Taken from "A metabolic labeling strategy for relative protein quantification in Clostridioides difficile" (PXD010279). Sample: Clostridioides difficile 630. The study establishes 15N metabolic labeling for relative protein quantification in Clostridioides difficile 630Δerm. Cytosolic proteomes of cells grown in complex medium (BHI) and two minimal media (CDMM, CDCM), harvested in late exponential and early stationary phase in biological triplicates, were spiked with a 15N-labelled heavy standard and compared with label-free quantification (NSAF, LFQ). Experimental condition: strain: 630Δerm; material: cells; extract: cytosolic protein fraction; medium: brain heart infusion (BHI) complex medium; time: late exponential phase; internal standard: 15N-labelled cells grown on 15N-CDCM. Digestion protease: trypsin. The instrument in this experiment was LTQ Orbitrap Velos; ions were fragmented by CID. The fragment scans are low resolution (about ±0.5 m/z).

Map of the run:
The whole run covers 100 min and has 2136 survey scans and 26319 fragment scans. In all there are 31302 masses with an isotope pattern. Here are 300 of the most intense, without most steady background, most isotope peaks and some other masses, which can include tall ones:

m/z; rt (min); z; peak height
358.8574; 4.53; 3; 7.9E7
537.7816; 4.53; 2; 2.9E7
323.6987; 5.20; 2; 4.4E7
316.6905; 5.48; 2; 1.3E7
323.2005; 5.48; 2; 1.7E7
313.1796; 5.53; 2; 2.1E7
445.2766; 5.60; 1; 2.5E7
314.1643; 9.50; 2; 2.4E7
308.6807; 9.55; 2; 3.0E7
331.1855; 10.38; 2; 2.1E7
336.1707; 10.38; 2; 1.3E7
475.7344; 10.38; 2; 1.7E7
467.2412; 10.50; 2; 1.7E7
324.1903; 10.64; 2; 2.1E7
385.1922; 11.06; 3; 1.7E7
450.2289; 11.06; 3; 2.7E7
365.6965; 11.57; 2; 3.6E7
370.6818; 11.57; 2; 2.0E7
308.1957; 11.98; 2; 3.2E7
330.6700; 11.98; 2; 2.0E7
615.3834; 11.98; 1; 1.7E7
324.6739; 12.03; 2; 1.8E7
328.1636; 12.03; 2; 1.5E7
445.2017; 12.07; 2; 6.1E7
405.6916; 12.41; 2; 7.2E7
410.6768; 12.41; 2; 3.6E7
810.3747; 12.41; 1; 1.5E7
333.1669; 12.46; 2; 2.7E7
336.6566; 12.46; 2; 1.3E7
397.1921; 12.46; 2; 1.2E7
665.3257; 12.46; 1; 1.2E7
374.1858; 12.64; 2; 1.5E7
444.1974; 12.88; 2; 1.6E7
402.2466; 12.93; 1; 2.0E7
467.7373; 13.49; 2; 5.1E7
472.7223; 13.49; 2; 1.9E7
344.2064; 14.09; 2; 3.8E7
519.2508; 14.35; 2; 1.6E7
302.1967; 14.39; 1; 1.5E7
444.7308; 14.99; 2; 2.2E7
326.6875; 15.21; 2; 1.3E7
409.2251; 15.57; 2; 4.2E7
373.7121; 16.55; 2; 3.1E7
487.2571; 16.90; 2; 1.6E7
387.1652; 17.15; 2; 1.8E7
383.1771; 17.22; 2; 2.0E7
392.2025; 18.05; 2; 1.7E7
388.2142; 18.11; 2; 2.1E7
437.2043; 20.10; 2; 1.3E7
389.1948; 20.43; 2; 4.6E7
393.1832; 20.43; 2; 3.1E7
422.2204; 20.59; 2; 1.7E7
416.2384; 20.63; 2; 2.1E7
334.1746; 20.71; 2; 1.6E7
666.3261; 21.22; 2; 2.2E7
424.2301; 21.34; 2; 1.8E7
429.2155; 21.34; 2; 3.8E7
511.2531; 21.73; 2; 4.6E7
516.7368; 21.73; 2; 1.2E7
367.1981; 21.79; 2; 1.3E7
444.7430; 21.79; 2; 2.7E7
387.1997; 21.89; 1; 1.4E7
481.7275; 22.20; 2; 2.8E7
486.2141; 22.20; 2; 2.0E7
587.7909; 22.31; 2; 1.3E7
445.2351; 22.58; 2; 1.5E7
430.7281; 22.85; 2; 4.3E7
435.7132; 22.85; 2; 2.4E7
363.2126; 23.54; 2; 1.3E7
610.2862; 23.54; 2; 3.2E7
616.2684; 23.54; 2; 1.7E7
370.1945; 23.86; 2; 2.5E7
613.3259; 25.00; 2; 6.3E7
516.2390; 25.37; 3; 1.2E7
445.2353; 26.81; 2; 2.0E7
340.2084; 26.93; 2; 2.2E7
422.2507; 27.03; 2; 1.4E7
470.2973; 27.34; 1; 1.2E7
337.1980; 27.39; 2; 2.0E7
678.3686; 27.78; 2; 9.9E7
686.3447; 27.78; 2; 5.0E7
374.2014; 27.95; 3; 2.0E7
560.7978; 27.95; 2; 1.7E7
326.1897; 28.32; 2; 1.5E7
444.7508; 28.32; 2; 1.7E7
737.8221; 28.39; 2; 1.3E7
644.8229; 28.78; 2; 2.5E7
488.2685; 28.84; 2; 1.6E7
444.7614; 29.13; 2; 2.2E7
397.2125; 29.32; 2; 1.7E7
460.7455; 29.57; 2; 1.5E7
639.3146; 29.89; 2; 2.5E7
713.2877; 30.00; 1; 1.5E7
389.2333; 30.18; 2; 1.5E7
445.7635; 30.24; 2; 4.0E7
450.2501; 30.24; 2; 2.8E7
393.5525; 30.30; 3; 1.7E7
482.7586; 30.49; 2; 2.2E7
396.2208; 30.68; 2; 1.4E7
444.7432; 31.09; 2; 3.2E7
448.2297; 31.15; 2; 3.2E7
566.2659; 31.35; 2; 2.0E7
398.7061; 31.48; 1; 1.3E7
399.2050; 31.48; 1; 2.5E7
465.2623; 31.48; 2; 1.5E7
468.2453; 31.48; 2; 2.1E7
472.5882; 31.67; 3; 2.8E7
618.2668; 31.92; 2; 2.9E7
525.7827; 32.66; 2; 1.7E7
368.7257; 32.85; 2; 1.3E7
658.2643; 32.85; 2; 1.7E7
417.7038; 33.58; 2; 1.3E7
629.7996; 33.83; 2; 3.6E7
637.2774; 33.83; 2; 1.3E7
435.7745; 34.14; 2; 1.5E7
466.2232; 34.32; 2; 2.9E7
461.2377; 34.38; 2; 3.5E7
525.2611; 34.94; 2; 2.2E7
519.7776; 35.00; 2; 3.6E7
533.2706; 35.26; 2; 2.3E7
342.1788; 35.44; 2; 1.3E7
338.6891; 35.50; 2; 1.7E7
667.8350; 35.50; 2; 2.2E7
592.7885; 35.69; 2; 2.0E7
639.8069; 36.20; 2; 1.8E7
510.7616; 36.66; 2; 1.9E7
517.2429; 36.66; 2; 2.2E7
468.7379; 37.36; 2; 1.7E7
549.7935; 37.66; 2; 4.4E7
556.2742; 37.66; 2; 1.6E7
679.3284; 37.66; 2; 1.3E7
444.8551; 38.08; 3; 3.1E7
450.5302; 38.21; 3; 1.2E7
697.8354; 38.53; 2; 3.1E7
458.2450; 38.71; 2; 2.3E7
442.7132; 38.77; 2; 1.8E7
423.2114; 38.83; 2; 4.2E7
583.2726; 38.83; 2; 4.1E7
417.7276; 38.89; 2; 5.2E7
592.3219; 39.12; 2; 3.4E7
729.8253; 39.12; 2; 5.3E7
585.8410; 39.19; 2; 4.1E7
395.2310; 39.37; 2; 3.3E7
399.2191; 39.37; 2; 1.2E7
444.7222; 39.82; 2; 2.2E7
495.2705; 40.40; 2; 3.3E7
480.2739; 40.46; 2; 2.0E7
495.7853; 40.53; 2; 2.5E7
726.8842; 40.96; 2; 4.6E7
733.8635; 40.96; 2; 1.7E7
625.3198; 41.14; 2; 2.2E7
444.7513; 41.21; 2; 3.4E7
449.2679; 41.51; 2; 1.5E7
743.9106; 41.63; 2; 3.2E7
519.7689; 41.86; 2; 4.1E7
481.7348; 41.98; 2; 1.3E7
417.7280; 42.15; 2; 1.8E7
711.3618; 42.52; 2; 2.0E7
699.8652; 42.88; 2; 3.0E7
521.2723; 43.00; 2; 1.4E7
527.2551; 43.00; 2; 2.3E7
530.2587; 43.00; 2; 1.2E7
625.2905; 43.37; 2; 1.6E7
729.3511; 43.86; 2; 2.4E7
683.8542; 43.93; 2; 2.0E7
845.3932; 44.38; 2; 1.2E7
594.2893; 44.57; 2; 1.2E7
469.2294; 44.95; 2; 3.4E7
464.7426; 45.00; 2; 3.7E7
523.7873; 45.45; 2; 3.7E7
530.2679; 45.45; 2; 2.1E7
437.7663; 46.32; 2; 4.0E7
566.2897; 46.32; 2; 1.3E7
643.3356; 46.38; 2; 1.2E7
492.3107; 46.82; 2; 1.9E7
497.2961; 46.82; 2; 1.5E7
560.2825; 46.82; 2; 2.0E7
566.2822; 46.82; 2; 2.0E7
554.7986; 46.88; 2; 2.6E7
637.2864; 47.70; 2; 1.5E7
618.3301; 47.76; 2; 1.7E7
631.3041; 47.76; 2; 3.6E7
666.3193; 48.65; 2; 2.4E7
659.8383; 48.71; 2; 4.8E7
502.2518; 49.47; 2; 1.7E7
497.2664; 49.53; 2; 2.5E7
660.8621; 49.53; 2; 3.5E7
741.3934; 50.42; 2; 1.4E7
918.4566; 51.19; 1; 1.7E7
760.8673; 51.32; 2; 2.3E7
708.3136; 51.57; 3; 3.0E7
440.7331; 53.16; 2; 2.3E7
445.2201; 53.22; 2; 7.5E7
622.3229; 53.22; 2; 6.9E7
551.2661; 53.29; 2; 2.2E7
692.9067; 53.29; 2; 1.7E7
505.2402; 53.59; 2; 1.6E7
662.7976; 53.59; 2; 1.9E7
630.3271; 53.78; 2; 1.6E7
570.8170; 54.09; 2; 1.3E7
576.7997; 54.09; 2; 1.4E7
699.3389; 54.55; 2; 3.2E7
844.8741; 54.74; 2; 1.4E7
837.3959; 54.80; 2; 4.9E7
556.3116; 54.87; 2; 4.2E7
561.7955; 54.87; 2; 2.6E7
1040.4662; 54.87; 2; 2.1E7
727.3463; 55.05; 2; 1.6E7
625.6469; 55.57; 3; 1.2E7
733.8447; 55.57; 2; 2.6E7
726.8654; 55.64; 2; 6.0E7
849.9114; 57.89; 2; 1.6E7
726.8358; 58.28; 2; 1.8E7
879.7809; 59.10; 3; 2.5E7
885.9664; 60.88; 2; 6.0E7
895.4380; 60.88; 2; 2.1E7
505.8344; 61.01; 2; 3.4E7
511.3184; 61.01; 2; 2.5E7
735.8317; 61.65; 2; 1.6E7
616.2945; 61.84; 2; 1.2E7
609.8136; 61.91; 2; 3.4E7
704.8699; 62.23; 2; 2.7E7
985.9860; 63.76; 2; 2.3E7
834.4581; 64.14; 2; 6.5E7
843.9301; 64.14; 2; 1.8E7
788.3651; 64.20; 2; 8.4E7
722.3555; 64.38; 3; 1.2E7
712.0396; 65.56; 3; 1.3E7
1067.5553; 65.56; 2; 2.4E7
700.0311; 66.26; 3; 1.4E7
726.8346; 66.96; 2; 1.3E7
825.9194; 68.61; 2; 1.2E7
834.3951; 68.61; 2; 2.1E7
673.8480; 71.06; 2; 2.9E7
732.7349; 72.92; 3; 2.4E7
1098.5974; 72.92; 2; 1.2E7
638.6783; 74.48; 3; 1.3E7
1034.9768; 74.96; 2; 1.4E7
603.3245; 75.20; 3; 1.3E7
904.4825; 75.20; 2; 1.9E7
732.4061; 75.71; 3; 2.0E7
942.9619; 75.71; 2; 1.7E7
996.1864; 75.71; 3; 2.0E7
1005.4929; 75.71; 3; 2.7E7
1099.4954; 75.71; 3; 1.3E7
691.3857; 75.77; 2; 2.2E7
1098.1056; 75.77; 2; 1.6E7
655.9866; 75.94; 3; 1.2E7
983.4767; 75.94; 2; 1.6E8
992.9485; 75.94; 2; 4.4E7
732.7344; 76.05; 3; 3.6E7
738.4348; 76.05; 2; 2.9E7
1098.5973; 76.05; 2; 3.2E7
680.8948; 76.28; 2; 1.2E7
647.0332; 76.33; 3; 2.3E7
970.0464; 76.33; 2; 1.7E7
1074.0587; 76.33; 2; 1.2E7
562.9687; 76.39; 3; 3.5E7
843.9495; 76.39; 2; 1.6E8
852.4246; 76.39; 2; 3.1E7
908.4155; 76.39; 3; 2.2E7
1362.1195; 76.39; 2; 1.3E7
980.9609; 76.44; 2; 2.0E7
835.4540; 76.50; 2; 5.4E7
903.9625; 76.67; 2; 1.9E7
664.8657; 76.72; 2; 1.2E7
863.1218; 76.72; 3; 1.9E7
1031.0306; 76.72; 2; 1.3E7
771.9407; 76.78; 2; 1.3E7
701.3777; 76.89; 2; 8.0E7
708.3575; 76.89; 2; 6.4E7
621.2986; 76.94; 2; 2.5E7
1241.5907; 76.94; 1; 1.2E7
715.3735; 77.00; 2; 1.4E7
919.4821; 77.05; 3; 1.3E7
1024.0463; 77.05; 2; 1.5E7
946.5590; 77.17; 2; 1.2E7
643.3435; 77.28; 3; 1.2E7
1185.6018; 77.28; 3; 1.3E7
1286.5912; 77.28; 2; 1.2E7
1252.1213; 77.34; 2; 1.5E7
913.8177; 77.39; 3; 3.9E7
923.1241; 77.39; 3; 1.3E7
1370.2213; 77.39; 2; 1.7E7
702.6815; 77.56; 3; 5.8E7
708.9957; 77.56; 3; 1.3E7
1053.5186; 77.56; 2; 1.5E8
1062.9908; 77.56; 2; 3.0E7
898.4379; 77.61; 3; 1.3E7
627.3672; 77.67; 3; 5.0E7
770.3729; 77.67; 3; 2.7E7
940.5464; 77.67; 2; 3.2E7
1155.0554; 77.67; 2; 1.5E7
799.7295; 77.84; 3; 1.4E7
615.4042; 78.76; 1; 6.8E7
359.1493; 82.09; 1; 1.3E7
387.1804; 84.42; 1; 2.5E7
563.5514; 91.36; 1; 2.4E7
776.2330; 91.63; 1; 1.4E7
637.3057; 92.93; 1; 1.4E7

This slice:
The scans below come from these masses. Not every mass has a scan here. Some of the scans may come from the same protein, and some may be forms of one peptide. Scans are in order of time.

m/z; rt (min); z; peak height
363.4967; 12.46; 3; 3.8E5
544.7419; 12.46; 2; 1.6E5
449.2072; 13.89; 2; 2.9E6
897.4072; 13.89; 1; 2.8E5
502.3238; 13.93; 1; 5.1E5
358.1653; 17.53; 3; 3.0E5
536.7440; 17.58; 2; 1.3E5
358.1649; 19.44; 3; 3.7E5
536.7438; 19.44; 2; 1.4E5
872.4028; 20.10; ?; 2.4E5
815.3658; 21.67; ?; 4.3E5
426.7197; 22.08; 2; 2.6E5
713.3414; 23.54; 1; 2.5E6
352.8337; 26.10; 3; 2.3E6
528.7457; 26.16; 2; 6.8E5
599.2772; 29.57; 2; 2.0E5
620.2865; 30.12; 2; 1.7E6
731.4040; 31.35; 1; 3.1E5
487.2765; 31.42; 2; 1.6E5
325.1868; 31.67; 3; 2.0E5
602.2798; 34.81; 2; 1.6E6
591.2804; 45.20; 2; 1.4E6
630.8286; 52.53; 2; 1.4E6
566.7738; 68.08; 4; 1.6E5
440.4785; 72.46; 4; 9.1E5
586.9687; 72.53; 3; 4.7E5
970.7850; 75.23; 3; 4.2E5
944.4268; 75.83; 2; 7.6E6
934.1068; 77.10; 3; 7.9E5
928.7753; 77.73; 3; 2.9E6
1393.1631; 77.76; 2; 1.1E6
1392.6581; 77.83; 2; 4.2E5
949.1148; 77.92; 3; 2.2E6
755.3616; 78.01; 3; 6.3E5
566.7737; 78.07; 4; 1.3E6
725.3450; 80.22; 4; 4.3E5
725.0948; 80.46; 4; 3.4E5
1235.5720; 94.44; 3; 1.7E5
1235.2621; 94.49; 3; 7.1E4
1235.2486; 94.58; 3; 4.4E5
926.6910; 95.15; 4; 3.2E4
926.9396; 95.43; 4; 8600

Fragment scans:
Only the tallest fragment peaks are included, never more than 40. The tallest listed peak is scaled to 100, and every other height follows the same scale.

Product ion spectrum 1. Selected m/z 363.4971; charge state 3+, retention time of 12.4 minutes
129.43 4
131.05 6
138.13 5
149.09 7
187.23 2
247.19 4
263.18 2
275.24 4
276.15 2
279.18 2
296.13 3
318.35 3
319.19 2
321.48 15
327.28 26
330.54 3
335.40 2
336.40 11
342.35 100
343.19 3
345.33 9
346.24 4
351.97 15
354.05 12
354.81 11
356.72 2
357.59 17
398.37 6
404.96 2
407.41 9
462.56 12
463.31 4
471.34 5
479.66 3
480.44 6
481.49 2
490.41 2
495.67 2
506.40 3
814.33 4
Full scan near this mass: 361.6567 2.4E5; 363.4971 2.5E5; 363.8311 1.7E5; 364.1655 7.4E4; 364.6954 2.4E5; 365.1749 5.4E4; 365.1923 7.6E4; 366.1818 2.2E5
Identified fragments: y2++ at 138.13; y2 at 275.24; y5++ at 342.35; parent-H2O+++ at 357.59; y6++ at 407.41; y7++ at 471.34; b6 at 814.33
Candidates: {"M(ox)QEFM(ox)DKK": "95%"}

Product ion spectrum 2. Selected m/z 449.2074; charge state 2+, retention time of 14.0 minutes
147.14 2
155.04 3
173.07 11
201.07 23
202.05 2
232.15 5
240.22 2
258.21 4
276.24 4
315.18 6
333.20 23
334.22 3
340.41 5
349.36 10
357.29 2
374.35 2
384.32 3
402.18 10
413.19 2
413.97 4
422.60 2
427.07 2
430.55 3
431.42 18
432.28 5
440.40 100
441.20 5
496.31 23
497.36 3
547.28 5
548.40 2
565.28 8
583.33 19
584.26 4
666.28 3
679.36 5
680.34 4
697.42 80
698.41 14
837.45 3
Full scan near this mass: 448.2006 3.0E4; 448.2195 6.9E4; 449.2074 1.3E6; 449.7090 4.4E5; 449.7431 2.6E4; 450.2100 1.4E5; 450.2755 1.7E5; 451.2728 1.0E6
Identified fragments: a2 at 173.07; b2 at 201.07; y2 at 232.15; y3 at 333.20; y6++ at 349.36; b4-H2O at 384.32; b4 at 402.18; parent-H2O++ at 440.40; y4 at 496.31; y4 iso1 at 497.36; b5-H2O at 547.28; b5-H2O iso1 at 548.40; b5 at 565.28; y5 at 583.33; y5 iso1 at 584.26; b6 at 666.28; y6-H2O at 679.36; y6 at 697.42; y6 iso1 at 698.41
Candidates: {"AENSYTGR": "99%"}

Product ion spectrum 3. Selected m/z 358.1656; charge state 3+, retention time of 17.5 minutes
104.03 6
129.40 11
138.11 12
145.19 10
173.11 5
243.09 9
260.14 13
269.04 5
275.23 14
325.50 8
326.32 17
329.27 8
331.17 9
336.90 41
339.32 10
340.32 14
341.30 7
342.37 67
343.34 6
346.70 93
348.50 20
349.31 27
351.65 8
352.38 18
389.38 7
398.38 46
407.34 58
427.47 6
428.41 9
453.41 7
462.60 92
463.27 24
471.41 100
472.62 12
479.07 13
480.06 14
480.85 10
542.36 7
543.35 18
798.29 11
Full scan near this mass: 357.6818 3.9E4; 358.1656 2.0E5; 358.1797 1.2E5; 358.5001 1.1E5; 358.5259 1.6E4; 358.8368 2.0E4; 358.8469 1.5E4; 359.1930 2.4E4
Relative to scan 1, the neutral mass is about 15.99 Da lighter. Shared peaks include that scan's y2, y2++, y6++ and y7++. Moved by the same mass: scan 1's b6 to 798.29.
Identified fragments: y2++ at 138.11; b2-NH3 at 243.09; b2 at 260.14; y2 at 275.23; b5++ at 342.37; parent-H2O+++ at 352.38; b3 at 389.38; y6-H2O++ at 398.38; y6++ at 407.34; y7++ at 471.41; b6 at 798.29
Candidates: {"MQEFM(ox)DKK": "99%"}

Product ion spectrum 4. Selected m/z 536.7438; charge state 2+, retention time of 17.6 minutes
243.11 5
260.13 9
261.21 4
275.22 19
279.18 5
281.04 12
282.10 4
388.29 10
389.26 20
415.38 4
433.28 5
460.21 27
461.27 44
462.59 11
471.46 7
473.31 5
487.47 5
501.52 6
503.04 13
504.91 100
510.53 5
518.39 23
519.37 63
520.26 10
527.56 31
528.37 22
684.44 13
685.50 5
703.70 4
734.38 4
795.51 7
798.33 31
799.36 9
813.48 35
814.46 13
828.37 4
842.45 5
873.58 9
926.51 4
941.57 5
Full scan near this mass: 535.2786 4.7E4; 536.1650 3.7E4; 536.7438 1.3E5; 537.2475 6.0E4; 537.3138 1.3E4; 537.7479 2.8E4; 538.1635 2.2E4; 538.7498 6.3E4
Same neutral mass as scan 3, in a different charge state and at about the same time. Recurring here: that scan's b2, b3, b6, y2 and y7++.
Identified fragments: b2-NH3 at 243.11; b2 at 260.13; y2 at 275.22; b3 at 389.26; y7++ at 471.46; b4-H2O at 518.39; parent-H2O++ at 527.56; y5 at 684.44; y5 iso1 at 685.50; y6-H2O at 795.51; b6 at 798.33; b6 iso1 at 799.36; y6 at 813.48; y6 iso1 at 814.46; b7 at 926.51; y7 at 941.57
Candidates: {"MQEFM(ox)DKK": "99%"}

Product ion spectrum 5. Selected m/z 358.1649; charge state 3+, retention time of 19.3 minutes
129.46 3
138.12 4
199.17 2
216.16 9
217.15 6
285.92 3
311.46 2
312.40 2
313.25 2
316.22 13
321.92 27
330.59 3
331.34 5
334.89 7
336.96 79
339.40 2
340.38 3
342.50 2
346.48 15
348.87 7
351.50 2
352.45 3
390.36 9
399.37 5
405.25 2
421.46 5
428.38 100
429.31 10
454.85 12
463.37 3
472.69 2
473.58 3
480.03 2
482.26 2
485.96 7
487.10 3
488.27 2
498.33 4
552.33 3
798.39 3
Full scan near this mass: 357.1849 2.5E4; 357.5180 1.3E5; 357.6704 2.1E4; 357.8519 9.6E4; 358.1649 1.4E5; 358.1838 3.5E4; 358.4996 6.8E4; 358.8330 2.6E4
Against scan 1, the neutral mass is about 16.00 Da lighter. Moved by the same mass, divided by the ion's charge: scan 1's b6 to 798.39, y6++ to 399.37, y7++ to 463.37.
Identified fragments: y5++ at 334.89; y3 at 390.36; y6++ at 399.37; b3 at 405.25; y7++ at 463.37; b4 at 552.33; b6 at 798.39
Candidates: {"M(ox)QEFMDKK": "90%"}

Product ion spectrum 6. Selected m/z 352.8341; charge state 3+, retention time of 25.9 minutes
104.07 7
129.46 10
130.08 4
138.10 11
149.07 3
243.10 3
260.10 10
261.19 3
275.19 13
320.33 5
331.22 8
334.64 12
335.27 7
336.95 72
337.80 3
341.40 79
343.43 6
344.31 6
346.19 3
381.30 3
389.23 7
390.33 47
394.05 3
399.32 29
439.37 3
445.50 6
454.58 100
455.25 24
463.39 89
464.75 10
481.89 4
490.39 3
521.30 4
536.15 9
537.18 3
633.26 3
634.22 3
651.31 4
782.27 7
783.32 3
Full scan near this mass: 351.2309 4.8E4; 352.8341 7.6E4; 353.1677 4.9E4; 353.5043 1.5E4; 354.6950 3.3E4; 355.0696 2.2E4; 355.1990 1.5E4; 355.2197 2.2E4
Against scan 5, this peptide measures about 15.99 Da lighter. Recurring here: scan 5's y3, y6++ and y7++. Moved by the same mass: that scan's b3 to 389.23, b4 to 536.15, b6 to 782.27.
Identified fragments: y1-NH3 at 130.08; y2++ at 138.10; b2-NH3 at 243.10; b2 at 260.10; y2 at 275.19; b3 at 389.23; y3 at 390.33; y6++ at 399.32; y7++ at 463.39; y4 at 521.30; b4 at 536.15; b4 iso1 at 537.18; y5-NH3 at 651.31; b6 at 782.27; b6 iso1 at 783.32
Candidates: {"MQEFMDKK": "99%"}

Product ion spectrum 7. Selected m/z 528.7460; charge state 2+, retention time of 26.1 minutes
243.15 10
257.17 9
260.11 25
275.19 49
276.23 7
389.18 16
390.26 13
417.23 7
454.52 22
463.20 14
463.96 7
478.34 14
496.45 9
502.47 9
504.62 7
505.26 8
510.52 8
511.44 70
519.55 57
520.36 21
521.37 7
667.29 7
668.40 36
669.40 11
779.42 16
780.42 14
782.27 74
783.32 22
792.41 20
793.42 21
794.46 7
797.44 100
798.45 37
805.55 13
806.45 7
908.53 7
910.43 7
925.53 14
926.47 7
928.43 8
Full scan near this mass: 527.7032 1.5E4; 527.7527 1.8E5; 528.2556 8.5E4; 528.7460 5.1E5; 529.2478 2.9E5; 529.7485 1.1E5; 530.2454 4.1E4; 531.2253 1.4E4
Same neutral mass as scan 6, at another charge and at about the same time. The peaks in common include scan 6's b2, b3, b6, y2, y3 and y7++.
Identified fragments: b2-NH3 at 243.15; y2-H2O at 257.17; b2 at 260.11; y2 at 275.19; b3 at 389.18; y3 at 390.26; y7++ at 463.20; parent-H2O++ at 519.55; b5 at 667.29; y5 at 668.40; y5 iso1 at 669.40; y6-H2O at 779.42; b6 at 782.27; b6 iso1 at 783.32; y6 at 797.44; y6 iso1 at 798.45; y7-NH3 at 908.53; b7 at 910.43; y7 at 925.53; y7 iso1 at 926.47
Candidates: {"MQEFMDKK": "99%"}

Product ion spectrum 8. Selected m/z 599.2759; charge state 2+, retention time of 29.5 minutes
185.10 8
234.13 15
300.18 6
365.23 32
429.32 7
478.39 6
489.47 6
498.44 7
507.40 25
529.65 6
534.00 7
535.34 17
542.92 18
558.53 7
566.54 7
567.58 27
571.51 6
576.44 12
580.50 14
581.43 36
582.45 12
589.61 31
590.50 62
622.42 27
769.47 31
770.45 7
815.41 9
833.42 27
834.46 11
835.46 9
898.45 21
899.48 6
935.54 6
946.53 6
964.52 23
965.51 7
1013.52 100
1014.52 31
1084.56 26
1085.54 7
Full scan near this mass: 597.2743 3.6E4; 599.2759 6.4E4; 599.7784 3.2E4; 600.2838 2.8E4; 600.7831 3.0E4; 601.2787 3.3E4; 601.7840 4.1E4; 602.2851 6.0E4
Identified fragments: b2 at 185.10; y2 at 234.13; b3 at 300.18; y3 at 365.23; b4 at 429.32; y4 at 478.39; y9-H2O++ at 498.44; y9++ at 507.40; y5 at 535.34; y10++ at 542.92; b5 at 576.44; parent-H2O++ at 590.50; y6 at 622.42; y7 at 769.47; y7 iso1 at 770.45; b8-H2O at 815.41; b8 at 833.42; b8 iso1 at 834.46; y8 at 898.45; y8 iso1 at 899.48; b9-H2O at 946.53; b9 at 964.52; b9 iso1 at 965.51; y9 at 1013.52; y9 iso1 at 1014.52; y10 at 1084.56; y10 iso1 at 1085.54
Candidates: {"IADEM(ox)SGIMSK": "99%"}

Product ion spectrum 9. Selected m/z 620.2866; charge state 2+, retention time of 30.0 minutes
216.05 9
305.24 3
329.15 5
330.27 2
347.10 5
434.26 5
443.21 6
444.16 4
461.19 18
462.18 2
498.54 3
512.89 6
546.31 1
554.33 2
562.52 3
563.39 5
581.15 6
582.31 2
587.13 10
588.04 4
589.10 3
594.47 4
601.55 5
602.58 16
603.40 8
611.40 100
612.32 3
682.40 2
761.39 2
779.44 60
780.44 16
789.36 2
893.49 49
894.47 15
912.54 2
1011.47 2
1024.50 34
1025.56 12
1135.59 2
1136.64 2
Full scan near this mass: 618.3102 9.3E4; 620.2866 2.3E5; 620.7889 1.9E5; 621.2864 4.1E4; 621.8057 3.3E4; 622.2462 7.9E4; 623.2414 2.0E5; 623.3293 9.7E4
Identified fragments: b2 at 216.05; y3 at 305.24; b3-H2O at 329.15; b3 at 347.10; y4 at 434.26; b4-H2O at 443.21; b4 at 461.19; b4 iso1 at 462.18; y9++ at 512.89; parent-H2O++ at 611.40; y6 at 682.40; y7-H2O at 761.39; y7 at 779.44; y7 iso1 at 780.44; b7-NH3 at 789.36; y8 at 893.49; y8 iso1 at 894.47; y9 at 1024.50; y9 iso1 at 1025.56
Candidates: {"NTMNPTFEGTK": "99%"}

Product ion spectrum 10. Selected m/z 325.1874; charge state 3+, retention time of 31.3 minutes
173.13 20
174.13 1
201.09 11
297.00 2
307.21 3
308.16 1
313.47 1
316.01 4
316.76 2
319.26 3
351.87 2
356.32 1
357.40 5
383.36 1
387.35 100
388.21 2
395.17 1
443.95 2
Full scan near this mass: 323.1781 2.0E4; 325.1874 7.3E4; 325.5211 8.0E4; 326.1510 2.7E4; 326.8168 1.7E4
Identified fragments: a2 at 173.13; b2 at 201.09; parent-H2O+++ at 319.26; y6++ at 351.87; y7++ at 387.35; y8++ at 443.95
Candidates: {"SIAAYAIHK": "99%"}

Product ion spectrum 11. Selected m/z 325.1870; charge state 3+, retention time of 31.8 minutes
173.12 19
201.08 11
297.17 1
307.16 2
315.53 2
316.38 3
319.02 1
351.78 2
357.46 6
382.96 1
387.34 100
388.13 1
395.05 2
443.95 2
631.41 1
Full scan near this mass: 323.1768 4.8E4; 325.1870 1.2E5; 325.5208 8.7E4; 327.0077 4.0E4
Same precursor as scan 10 and at about the same time. Shared peaks include that scan's b2, y6++, y7++ and y8++.
Identified fragments: a2 at 173.12; b2 at 201.08; y5-H2O++ at 307.16; y5++ at 316.38; y6++ at 351.78; y7++ at 387.34; y8++ at 443.95; y5 at 631.41
Candidates: {"SIAAYAIHK": "99%"}

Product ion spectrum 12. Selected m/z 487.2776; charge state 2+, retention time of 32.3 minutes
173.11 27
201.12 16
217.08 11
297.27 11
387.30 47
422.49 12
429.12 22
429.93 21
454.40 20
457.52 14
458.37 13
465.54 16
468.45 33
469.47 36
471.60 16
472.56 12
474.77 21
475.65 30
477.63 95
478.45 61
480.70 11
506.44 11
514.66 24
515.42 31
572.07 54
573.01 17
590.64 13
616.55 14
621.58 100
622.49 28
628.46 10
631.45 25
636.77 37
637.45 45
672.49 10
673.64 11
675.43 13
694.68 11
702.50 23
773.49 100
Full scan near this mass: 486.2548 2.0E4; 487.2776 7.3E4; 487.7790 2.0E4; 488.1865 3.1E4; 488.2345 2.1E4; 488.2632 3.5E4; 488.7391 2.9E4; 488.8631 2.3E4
Same neutral mass as scan 11, in a different charge state and at about the same time. Shared peaks include scan 11's b2, y5 and y7++.
Identified fragments: a2 at 173.11; b2 at 201.12; y7++ at 387.30; y4 at 468.45; b5 at 506.44; y5 at 631.45; b7-H2O at 672.49; y6 at 702.50; y7 at 773.49
Candidates: {"SIAAYAIHK": "99%"}

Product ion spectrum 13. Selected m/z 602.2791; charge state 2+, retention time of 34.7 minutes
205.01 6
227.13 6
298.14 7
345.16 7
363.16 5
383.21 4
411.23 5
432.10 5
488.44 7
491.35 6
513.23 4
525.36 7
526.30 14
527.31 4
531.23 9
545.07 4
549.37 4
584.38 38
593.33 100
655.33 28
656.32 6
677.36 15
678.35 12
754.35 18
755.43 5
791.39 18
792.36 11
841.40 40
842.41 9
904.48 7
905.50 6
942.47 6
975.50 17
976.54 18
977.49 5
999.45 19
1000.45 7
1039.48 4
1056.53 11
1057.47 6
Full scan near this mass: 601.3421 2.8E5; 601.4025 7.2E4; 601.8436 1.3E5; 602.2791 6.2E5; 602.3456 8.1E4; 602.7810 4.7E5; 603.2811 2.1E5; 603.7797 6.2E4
Identified fragments: b2 at 205.01; b4-H2O at 345.16; b4 at 363.16; y9-H2O++ at 491.35; y4 at 526.30; y4 iso1 at 527.31; b6-H2O at 531.23; b6 at 549.37; parent-H2O++ at 593.33; y5 at 655.33; y5 iso1 at 656.32; b7 at 678.35; y6 at 754.35; y6 iso1 at 755.43; y7 at 841.40; y7 iso1 at 842.41; y8 at 942.47; y9 at 999.45; y9 iso1 at 1000.45; y10 at 1056.53; b10 at 1057.47
Candidates: {"FGGTSVESYEK": "99%"}

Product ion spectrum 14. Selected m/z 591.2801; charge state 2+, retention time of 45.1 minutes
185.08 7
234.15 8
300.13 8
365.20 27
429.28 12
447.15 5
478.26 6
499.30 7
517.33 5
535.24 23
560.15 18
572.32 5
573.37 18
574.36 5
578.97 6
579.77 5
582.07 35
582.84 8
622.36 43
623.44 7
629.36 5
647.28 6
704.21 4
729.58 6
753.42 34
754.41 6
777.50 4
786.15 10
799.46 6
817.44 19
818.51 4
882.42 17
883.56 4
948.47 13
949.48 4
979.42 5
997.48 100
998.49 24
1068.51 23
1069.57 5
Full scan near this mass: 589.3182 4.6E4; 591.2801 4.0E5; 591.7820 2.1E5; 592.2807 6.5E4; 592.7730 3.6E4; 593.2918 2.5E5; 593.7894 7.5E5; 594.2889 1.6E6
Against scan 8, this peptide measures about 15.99 Da lighter. Shared peaks include scan 8's b2, b3, b4, y2, y3, y4, y5 and y6. Shifted by that mass: that scan's b5 to 560.15, b8 to 817.44, b9 to 948.47, y7 to 753.42, y8 to 882.42.
Identified fragments: b2 at 185.08; y2 at 234.15; b3 at 300.13; y3 at 365.20; b4 at 429.28; y4 at 478.26; y9++ at 499.30; y5-H2O at 517.33; y5 at 535.24; b5 at 560.15; parent-H2O++ at 582.07; y6 at 622.36; y6 iso1 at 623.44; b6-H2O at 629.36; b6 at 647.28; b7 at 704.21; y7 at 753.42; y7 iso1 at 754.41; b8-H2O at 799.46; b8 at 817.44; b8 iso1 at 818.51; y8 at 882.42; y8 iso1 at 883.56; b9 at 948.47; b9 iso1 at 949.48; y9-H2O at 979.42; y9 at 997.48; y9 iso1 at 998.49; y10 at 1068.51; y10 iso1 at 1069.57
Candidates: {"IADEMSGIMSK": "99%"}

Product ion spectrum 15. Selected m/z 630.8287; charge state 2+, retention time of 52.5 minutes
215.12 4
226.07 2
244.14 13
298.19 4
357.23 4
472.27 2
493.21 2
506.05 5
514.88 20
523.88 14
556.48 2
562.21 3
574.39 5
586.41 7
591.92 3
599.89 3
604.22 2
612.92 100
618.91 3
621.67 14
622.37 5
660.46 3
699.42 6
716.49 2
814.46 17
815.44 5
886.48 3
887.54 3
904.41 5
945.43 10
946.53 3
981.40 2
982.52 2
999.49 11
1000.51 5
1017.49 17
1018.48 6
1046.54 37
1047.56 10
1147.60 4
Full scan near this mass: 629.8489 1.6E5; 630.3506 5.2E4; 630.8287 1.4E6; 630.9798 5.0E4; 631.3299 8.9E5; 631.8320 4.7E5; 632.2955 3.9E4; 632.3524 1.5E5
Identified fragments: b2 at 215.12; y2-H2O at 226.07; y2 at 244.14; b3-H2O at 298.19; y3 at 357.23; y4 at 472.27; y9-H2O++ at 514.88; y9++ at 523.88; b5 at 562.21; y10++ at 574.39; y5 at 586.41; parent-H2O++ at 621.67; y6 at 699.42; y7 at 814.46; y7 iso1 at 815.44; b8-H2O at 886.48; b8 at 904.41; y8 at 945.43; y8 iso1 at 946.53; b9-H2O at 999.49; b9 at 1017.49; b9 iso1 at 1018.48; y9 at 1046.54; y9 iso1 at 1047.56; y10 at 1147.60
Candidates: {"ITTMDLNDIPK": "99%"}

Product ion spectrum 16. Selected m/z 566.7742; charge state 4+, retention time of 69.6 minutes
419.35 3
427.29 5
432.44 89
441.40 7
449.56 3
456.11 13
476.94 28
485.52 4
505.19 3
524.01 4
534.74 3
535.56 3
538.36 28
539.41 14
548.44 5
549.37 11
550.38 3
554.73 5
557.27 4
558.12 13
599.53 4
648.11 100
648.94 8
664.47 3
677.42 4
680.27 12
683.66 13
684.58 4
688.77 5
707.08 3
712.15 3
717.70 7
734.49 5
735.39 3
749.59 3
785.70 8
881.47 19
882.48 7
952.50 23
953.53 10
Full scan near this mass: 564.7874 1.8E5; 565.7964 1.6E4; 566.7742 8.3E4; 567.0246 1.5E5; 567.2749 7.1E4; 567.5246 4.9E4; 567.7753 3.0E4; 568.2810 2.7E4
Identified fragments: y12+++ at 432.44; y13+++ at 456.11; a5 at 538.36; y12++ at 648.11; y13++ or b13++ at 683.66; y15++ at 785.70; y8-NH3 or b8-H2O at 881.47; y9-NH3 or b9-H2O at 952.50
Candidates: {"EAEHVEGFAPEVAWVTHGGNK": "99%"}

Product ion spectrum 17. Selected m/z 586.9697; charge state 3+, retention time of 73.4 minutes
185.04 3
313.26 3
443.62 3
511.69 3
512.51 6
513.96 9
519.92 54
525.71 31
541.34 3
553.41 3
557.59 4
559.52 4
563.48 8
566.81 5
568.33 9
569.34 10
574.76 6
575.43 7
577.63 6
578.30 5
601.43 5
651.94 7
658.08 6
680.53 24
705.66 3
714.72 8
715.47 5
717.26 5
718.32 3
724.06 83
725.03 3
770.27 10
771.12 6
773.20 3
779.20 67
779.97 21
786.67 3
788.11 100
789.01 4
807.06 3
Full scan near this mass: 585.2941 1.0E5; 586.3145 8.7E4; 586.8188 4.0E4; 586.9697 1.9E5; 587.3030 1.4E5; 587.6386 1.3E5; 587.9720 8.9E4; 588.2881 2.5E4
Identified fragments: b2 at 185.04; b3 at 313.26; y14+++ at 525.71; y10++ at 601.43; y11++ at 651.94; y12++ at 680.53; y13-H2O++ at 714.72; y6 at 717.26; y13++ at 724.06; y14++ at 788.11; b15++ at 807.06
Candidates: {"ALQSGTSHFLGQHFTK": "99%"}

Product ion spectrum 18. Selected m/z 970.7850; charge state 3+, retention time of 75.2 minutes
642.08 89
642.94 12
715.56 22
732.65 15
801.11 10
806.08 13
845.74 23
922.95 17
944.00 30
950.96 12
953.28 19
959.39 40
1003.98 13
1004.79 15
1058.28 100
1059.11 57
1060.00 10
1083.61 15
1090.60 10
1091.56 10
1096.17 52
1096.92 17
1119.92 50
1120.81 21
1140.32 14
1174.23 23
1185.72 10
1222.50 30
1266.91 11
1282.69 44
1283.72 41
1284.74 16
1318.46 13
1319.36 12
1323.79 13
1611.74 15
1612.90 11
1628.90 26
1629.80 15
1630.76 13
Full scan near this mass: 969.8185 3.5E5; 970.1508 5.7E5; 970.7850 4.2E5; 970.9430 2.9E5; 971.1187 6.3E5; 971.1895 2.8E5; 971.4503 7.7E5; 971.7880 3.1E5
Identified fragments: y10++ at 642.08; y11++ at 715.56; b13-H2O++ at 806.08; y15-H2O++ at 959.39; y9 at 1185.72; y10 at 1282.69; y10 iso1 at 1283.72; y21++ at 1318.46; b13 at 1628.90; b13 iso1 at 1629.80
Candidates: {"QFVEEITKM(ox)EDDFPQW(diox)YTDVITK": "35%", "anything else": "65%"}

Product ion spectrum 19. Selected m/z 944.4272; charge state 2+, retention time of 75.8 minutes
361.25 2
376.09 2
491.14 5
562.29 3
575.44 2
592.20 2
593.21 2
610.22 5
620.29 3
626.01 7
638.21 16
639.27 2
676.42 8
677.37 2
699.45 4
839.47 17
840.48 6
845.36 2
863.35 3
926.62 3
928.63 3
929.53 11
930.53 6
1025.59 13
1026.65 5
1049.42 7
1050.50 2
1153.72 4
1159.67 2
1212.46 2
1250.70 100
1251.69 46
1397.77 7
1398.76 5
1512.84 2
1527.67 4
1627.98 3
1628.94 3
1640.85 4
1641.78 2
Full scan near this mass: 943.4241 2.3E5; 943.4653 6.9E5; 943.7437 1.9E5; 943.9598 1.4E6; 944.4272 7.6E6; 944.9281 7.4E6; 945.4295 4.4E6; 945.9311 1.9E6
Identified fragments: y3 at 361.25; b3 at 376.09; b4 at 491.14; y5 at 575.44; a5 at 610.22; b5-H2O at 620.29; y10++ at 626.01; b5 at 638.21; b5 iso1 at 639.27; y6 at 676.42; y6 iso1 at 677.37; y11++ at 699.45; y7 at 839.47; y7 iso1 at 840.48; b7-H2O at 845.36; b7 at 863.35; y8 at 1025.59; y8 iso1 at 1026.65; b8 at 1049.42; b8 iso1 at 1050.50; y9 at 1153.72; b9 at 1212.46; y10 at 1250.70; y10 iso1 at 1251.69; y11 at 1397.77; y11 iso1 at 1398.76; y12 at 1512.84; b12 at 1527.67; b13 at 1640.85; b13 iso1 at 1641.78
Candidates: {"MEDDFPQWYTDVITK": "99%"}

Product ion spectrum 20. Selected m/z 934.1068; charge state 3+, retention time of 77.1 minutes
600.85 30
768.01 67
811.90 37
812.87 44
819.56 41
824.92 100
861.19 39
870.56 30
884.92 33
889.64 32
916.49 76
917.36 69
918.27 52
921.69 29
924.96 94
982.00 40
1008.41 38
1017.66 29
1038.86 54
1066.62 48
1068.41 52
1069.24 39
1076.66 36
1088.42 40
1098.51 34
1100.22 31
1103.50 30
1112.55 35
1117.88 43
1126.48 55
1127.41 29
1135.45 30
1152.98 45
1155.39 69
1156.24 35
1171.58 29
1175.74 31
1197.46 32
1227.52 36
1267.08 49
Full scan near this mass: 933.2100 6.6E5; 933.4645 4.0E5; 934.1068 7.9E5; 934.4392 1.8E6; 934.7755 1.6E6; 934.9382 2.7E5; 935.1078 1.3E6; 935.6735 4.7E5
Identified fragments: y13++ at 824.92; y7 at 870.56; y16++ at 982.00; y8 at 1017.66; y17++ at 1038.86; y18++ at 1088.42; b10-NH3 at 1135.45
Candidates: {"YVISYVLENAPEEM(ox)EFFNSFIDK": "90%"}

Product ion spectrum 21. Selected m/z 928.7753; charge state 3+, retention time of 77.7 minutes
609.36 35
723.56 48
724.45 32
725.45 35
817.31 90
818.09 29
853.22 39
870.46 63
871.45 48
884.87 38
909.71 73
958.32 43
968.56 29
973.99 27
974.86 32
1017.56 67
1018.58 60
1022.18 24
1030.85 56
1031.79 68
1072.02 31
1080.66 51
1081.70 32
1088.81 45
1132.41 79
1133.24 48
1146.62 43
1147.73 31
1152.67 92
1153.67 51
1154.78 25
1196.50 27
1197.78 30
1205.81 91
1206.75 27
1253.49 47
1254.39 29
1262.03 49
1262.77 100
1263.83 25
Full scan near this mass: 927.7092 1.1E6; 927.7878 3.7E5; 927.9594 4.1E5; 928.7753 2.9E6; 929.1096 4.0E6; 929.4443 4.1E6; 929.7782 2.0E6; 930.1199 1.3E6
Against scan 20, this peptide measures about 15.99 Da lighter. Shared peaks include scan 20's y7 and y8. Moved by the same mass, divided by the ion's charge: scan 20's y13++ to 817.31, y16++ to 973.99, y17++ to 1030.85.
Identified fragments: y5 at 609.36; y6 at 723.56; b6 at 725.45; y13++ at 817.31; y7 at 870.46; b15++ at 884.87; y15++ at 909.71; b16++ at 958.32; y16++ at 973.99; y8 at 1017.56; y17++ at 1030.85; b17++ at 1031.79; b18++ at 1088.81; b19++ at 1132.41; y9 at 1146.62; y9 iso1 at 1147.73; b10 at 1152.67; b10 iso1 at 1153.67; b20++ at 1205.81; b21++ or y21++ at 1262.03
Candidates: {"YVISYVLENAPEEMEFFNSFIDK": "99%"}

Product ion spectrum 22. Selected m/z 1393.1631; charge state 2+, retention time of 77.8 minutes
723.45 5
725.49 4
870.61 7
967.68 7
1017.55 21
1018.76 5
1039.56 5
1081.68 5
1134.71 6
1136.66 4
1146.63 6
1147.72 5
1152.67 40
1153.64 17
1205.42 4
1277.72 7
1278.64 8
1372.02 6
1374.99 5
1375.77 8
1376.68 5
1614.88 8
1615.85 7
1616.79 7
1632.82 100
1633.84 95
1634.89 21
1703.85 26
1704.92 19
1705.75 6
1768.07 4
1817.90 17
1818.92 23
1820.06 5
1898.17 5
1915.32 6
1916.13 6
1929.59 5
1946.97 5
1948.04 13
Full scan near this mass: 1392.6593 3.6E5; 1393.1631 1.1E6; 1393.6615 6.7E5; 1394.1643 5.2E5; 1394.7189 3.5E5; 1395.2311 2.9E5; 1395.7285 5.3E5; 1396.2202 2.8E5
Identified fragments: y6 at 723.45; b6 at 725.49; y7 at 870.61; b8 at 967.68; y8 at 1017.55; b9 at 1081.68; b10-H2O at 1134.71; y9 at 1146.63; y9 iso1 at 1147.72; b10 at 1152.67; b10 iso1 at 1153.64; y10 at 1277.72; y13-H2O at 1614.88; y13 at 1632.82; y13 iso1 at 1633.84; y14 at 1703.85; y14 iso1 at 1704.92; b15 at 1768.07; y15 at 1817.90; y15 iso1 at 1818.92; y16 at 1946.97
Candidates: {"YVISYVLENAPEEMEFFNSFIDK at M+1": "99%"}

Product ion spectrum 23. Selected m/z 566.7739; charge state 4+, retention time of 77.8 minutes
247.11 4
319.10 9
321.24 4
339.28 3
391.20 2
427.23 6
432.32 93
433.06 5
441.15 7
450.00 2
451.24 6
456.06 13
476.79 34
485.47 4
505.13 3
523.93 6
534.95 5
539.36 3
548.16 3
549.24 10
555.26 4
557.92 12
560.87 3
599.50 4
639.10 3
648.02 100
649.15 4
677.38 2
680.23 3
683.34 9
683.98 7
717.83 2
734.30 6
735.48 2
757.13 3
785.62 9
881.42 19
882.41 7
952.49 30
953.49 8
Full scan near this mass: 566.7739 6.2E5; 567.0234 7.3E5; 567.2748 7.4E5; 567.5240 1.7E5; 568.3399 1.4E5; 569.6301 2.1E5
The same precursor as scan 16, but 8 min later. The peaks in common include scan 16's y12++, y12+++, y13+++ and y15++.
Identified fragments: y12+++ at 432.32; y13+++ at 456.06; b9-H2O++ at 476.79; b5-H2O at 548.16; b5-NH3 at 549.24; y12++ at 648.02; b6-H2O at 677.38; y13++ at 683.34; b7-H2O at 734.30; b7-H2O iso1 at 735.48; y14++ at 757.13; y15++ at 785.62; b8-H2O or y8-NH3 at 881.42; y9-NH3 or b9-H2O at 952.49
Candidates: {"EAEHVEGFAPEVAWVTHGGNK": "90%"}

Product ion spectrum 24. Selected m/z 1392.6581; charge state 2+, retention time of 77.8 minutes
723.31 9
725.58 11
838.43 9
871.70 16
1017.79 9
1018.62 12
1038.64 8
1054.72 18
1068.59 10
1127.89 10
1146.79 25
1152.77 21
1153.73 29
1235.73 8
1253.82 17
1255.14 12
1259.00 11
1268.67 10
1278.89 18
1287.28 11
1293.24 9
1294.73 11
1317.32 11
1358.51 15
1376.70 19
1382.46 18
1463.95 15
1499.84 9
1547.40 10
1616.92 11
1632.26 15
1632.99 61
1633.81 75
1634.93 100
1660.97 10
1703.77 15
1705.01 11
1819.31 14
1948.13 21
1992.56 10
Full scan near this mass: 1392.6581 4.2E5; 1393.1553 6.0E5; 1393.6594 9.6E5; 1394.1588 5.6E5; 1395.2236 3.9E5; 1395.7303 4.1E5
Same neutral mass as scan 21, in a different charge state and at about the same time. Shared peaks include scan 21's b6, b10, y6, y8 and y9.
Identified fragments: y6 at 723.31; b6 at 725.58; b7 at 838.43; y8 at 1017.79; y9 at 1146.79; b10 at 1152.77; y13 at 1632.99; y13 iso1 at 1633.81; y14 at 1703.77
Candidates: {"YVISYVLENAPEEMEFFNSFIDK": "90%"}

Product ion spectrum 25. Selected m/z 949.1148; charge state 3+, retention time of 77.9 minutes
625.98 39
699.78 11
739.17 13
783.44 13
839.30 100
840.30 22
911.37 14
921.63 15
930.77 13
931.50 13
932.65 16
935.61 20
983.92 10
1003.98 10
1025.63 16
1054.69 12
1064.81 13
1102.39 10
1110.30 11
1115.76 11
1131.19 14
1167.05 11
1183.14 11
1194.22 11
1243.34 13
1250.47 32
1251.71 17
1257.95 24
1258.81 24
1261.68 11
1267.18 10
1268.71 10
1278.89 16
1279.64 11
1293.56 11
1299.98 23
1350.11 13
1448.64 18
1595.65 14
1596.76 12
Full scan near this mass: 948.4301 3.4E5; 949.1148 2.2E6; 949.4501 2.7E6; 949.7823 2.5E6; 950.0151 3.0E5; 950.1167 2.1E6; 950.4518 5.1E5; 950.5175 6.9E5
Against scan 19, this peptide measures about 957.48 Da heavier. Shared peaks include scan 19's y7, y8, y10, y10++ and y11++. Moved by the same mass: that scan's b4 to 1448.64 (b12 here), b5 to 1595.65 (b13 here).
Identified fragments: y10++ at 625.98; y11++ at 699.78; y7 at 839.30; y7 iso1 at 840.30; b15++ at 911.37; y15-H2O++ at 935.61; b16++ at 1003.98; y8 at 1025.63; y18++ at 1115.76; b20++ at 1243.34; y10 at 1250.47; b21++ at 1299.98; b22++ at 1350.11; b12 at 1448.64; b13 at 1595.65; b13 iso1 at 1596.76
Candidates: {"(pyro)-QFVEEITKMEDDFPQWYTDVITK": "90%"}

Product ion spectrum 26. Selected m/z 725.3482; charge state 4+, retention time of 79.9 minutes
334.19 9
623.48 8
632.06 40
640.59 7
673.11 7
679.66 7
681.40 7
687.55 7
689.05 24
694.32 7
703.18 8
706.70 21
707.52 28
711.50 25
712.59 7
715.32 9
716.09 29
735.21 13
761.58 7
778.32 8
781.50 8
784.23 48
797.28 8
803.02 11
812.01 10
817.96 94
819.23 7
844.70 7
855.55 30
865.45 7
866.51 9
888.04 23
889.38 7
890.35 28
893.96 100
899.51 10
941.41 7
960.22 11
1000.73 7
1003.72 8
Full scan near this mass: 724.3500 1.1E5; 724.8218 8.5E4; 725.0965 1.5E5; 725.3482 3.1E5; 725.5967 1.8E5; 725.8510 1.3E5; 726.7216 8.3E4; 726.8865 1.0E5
Identified fragments: b3 at 334.19; y11++ at 632.06; y12++ at 689.05; y19+++ at 711.50; y13-H2O++ at 715.32; y20+++ or b20-H2O+++ at 735.21; b14++ at 761.58; y21+++ at 784.23; y22+++ at 817.96; y23+++ at 855.55; y8 at 865.45; y16++ at 866.51; y24+++ at 893.96
Candidates: {"AFDITFADREGNLANPYHTSWGASTR at M+1": "90%"}

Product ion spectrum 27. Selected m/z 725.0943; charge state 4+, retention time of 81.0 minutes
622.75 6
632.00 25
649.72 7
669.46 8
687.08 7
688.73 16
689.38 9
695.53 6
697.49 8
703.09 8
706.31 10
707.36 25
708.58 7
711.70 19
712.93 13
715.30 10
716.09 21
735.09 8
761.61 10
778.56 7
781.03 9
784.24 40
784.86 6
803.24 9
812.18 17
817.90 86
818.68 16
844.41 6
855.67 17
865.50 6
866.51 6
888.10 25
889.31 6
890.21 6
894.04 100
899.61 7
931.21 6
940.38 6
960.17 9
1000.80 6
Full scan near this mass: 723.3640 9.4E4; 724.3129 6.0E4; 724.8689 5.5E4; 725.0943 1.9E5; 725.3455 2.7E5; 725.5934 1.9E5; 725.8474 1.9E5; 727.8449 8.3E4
Identified fragments: y11++ at 632.00; b6 at 695.53; b14++ at 761.61; y14++ at 781.03; y21+++ at 784.24; b21+++ at 803.24; y22+++ at 817.90; y23+++ at 855.67; y8 at 865.50; y24+++ at 894.04; y17++ at 931.21
Candidates: {"AFDITFADREGNLANPYHTSWGASTR": "99%"}

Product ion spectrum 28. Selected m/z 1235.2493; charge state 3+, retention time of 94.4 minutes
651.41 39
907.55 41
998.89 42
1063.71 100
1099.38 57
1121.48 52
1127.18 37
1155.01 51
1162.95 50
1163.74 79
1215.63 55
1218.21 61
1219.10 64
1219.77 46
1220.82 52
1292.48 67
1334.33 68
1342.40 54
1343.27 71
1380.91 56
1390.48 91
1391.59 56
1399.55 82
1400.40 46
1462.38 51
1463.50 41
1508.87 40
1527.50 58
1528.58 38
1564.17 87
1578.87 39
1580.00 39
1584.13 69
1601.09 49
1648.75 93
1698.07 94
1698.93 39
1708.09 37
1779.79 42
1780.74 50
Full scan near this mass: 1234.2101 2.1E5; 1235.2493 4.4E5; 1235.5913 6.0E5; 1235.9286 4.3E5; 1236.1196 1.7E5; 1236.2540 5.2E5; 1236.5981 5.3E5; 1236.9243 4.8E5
Identified fragments: y5 at 651.41; y7 at 907.55; b17++ at 998.89; b18++ at 1063.71; b19++ or b28+++ at 1099.38; y9 at 1121.48; b20++ at 1162.95; b10 at 1215.63; b22++ at 1292.48; y23++ or b23++ at 1342.40; b24++ at 1399.55; b26++ at 1527.50; y26++ at 1564.17; y13 at 1578.87; y13 iso1 at 1580.00; b27++ at 1584.13; b28++ at 1648.75; b29++ at 1698.07; y14 at 1708.09; b30++ at 1779.79
Candidates: {"TSEFLWQEGHTLHETAEEAQEETIQQLEVYK": "99%"}

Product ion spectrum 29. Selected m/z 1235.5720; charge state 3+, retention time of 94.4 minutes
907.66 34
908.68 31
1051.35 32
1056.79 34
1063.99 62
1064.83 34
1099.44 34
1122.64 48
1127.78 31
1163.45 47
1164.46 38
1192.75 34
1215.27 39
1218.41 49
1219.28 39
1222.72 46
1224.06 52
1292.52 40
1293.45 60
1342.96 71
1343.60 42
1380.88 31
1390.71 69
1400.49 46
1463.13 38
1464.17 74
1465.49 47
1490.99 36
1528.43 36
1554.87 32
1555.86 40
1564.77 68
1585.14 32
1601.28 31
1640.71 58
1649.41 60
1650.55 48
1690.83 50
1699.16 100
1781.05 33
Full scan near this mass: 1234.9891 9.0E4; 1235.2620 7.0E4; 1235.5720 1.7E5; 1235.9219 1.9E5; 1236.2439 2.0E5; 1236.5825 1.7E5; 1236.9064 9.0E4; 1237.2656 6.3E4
Identified fragments: none
Candidates: no peptide assigned

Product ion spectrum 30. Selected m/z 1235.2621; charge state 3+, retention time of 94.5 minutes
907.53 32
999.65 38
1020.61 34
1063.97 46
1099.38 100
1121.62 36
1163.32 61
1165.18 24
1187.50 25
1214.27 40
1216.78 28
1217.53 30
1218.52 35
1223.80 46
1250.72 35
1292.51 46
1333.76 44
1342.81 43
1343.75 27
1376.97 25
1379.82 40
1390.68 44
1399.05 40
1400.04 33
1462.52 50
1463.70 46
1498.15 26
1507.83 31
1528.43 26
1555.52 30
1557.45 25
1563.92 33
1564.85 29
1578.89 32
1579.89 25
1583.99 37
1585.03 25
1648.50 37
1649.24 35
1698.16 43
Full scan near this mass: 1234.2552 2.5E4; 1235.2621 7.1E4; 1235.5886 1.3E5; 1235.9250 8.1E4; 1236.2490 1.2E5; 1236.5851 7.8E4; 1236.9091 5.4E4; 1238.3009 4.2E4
The same precursor as scan 28 and at about the same time. Shared peaks include that scan's b22++, b27++, b28++, b29++, y7, y9, y13 and y26++.
Identified fragments: y7 at 907.53; y8 at 1020.61; b18++ at 1063.97; b19++ or b28+++ at 1099.38; y9 at 1121.62; b20++ at 1163.32; a10 at 1187.50; y10 at 1250.72; b22++ at 1292.51; b23++ at 1342.81; y11 at 1379.82; b24++ at 1399.05; y12 at 1507.83; y26++ at 1563.92; y13 at 1578.89; y13 iso1 at 1579.89; b27++ at 1583.99; b28++ at 1648.50; b29++ at 1698.16
Candidates: {"TSEFLWQEGHTLHETAEEAQEETIQQLEVYK": "90%"}

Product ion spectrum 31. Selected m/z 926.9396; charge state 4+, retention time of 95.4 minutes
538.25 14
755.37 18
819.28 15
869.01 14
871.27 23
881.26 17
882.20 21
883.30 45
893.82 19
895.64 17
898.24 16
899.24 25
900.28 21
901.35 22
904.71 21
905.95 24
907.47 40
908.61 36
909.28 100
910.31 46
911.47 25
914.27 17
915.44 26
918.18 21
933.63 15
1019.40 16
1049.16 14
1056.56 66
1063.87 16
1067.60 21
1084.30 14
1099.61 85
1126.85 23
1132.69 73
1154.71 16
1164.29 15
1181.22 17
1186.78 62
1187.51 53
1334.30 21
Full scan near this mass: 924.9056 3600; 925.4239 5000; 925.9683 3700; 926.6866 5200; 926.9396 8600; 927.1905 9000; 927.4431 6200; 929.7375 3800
Identified fragments: y4 at 538.25; b15++ at 899.24; y7 at 907.47; b27+++ at 1056.56; b18++ at 1063.87; b29+++ at 1132.69; b30+++ at 1186.78
Candidates: {"TSEFLWQEGHTLHETAEEAQEETIQQLEVYK at M+1": "25%", "TSEFLWQ(deam)EGHTLHETAEEAQEETIQQLEVYK": "5%", "anything else": "70%"}

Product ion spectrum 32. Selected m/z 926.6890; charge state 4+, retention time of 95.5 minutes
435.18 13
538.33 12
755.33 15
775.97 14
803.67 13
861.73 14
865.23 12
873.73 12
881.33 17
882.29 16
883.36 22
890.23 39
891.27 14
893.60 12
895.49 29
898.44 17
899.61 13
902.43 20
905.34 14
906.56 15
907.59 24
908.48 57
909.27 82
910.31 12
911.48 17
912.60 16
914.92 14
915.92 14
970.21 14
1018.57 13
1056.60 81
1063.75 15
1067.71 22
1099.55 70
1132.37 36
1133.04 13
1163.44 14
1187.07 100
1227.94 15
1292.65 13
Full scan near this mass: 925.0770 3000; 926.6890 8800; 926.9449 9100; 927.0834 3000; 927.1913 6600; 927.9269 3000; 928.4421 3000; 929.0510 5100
The same neutral mass as scan 28, at another charge. Recurring here: that scan's b18++, b20++ and y7.
Identified fragments: y4 at 538.33; b20+++ at 775.97; y23+++ or b23+++ at 895.49; y7 at 907.59; b26+++ at 1018.57; b27+++ at 1056.60; b18++ at 1063.75; b29+++ at 1132.37; b20++ at 1163.44; b21++ at 1227.94
Candidates: {"TSEFLWQEGHTLHETAEEAQEETIQQLEVYK": "80%", "anything else": "20%"}

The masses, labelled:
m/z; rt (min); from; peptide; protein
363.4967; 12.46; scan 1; M(ox)QEFM(ox)DKK; proS2
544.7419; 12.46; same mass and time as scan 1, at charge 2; M(ox)QEFM(ox)DKK; proS2
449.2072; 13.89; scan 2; AENSYTGR; asnC
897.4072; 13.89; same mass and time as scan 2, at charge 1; AENSYTGR; asnC
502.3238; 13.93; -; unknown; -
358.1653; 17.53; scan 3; MQEFM(ox)DKK; proS2
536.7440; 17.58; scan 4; MQEFM(ox)DKK; proS2
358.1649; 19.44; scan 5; M(ox)QEFMDKK; proS2
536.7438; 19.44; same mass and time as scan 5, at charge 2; M(ox)QEFMDKK; proS2
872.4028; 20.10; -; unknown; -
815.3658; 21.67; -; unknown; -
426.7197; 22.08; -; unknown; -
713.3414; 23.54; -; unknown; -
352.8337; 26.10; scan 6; MQEFMDKK; proS2
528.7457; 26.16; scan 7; MQEFMDKK; proS2
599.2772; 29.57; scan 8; IADEM(ox)SGIMSK; dapG
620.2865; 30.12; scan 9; NTMNPTFEGTK; dapG
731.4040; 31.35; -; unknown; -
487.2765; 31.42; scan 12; SIAAYAIHK; asnC
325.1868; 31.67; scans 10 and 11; SIAAYAIHK; asnC
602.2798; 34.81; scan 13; FGGTSVESYEK; dapG
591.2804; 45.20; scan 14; IADEMSGIMSK; dapG
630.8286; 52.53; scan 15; ITTMDLNDIPK; asnC
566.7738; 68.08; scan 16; EAEHVEGFAPEVAWVTHGGNK; proS2
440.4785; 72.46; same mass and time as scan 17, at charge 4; ALQSGTSHFLGQHFTK; proS2
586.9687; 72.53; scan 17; ALQSGTSHFLGQHFTK; proS2
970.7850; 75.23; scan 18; QFVEEITKM(ox)EDDFPQW(diox)YTDVITK (only a guess); proS2, if the peptide is right
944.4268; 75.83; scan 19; MEDDFPQWYTDVITK; proS2
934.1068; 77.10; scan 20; YVISYVLENAPEEM(ox)EFFNSFIDK; asnC
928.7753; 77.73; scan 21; YVISYVLENAPEEMEFFNSFIDK; asnC
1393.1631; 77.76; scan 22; YVISYVLENAPEEMEFFNSFIDK at M+1; asnC
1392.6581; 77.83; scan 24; YVISYVLENAPEEMEFFNSFIDK; asnC
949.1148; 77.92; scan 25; (pyro)-QFVEEITKMEDDFPQWYTDVITK; proS2
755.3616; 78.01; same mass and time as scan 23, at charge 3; EAEHVEGFAPEVAWVTHGGNK; proS2
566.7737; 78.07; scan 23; EAEHVEGFAPEVAWVTHGGNK; proS2
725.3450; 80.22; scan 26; AFDITFADREGNLANPYHTSWGASTR at M+1; proS2
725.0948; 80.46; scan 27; AFDITFADREGNLANPYHTSWGASTR; proS2
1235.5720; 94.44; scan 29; unknown; -
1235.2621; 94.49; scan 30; TSEFLWQEGHTLHETAEEAQEETIQQLEVYK; proS2
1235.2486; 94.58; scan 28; TSEFLWQEGHTLHETAEEAQEETIQQLEVYK; proS2
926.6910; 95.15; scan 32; TSEFLWQEGHTLHETAEEAQEETIQQLEVYK (uncertain); proS2, if the peptide is right
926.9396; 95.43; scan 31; TSEFLWQEGHTLHETAEEAQEETIQQLEVYK at M+1 (only a guess); proS2, if the peptide is right

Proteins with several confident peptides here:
- Scans 1, 3, 4, 5, 6, 7, 16, 17, 19, 23, 25, 26, 27, 28 and 30: 7 peptides of Proline--tRNA ligase 2 (proS2, Q18CD7). These scans cover residues 7-29, 55-62, 85-105, 158-188 and 228-269 of its 481 residues. Scans 18, 31 and 32 may belong here too.
- Scans 2, 10, 11, 12, 15, 20, 21, 22 and 24: 4 peptides of Asparagine--tRNA ligase (asnC, Q185B5). These scans cover residues 141-149, 178-188, 234-241 and 271-293 of its 465 residues.
- Scans 8, 9, 13 and 14: 3 peptides of Aspartokinase (dapG, Q18BI5). These scans cover residues 8-18, 237-247 and 352-362 of its 407 residues.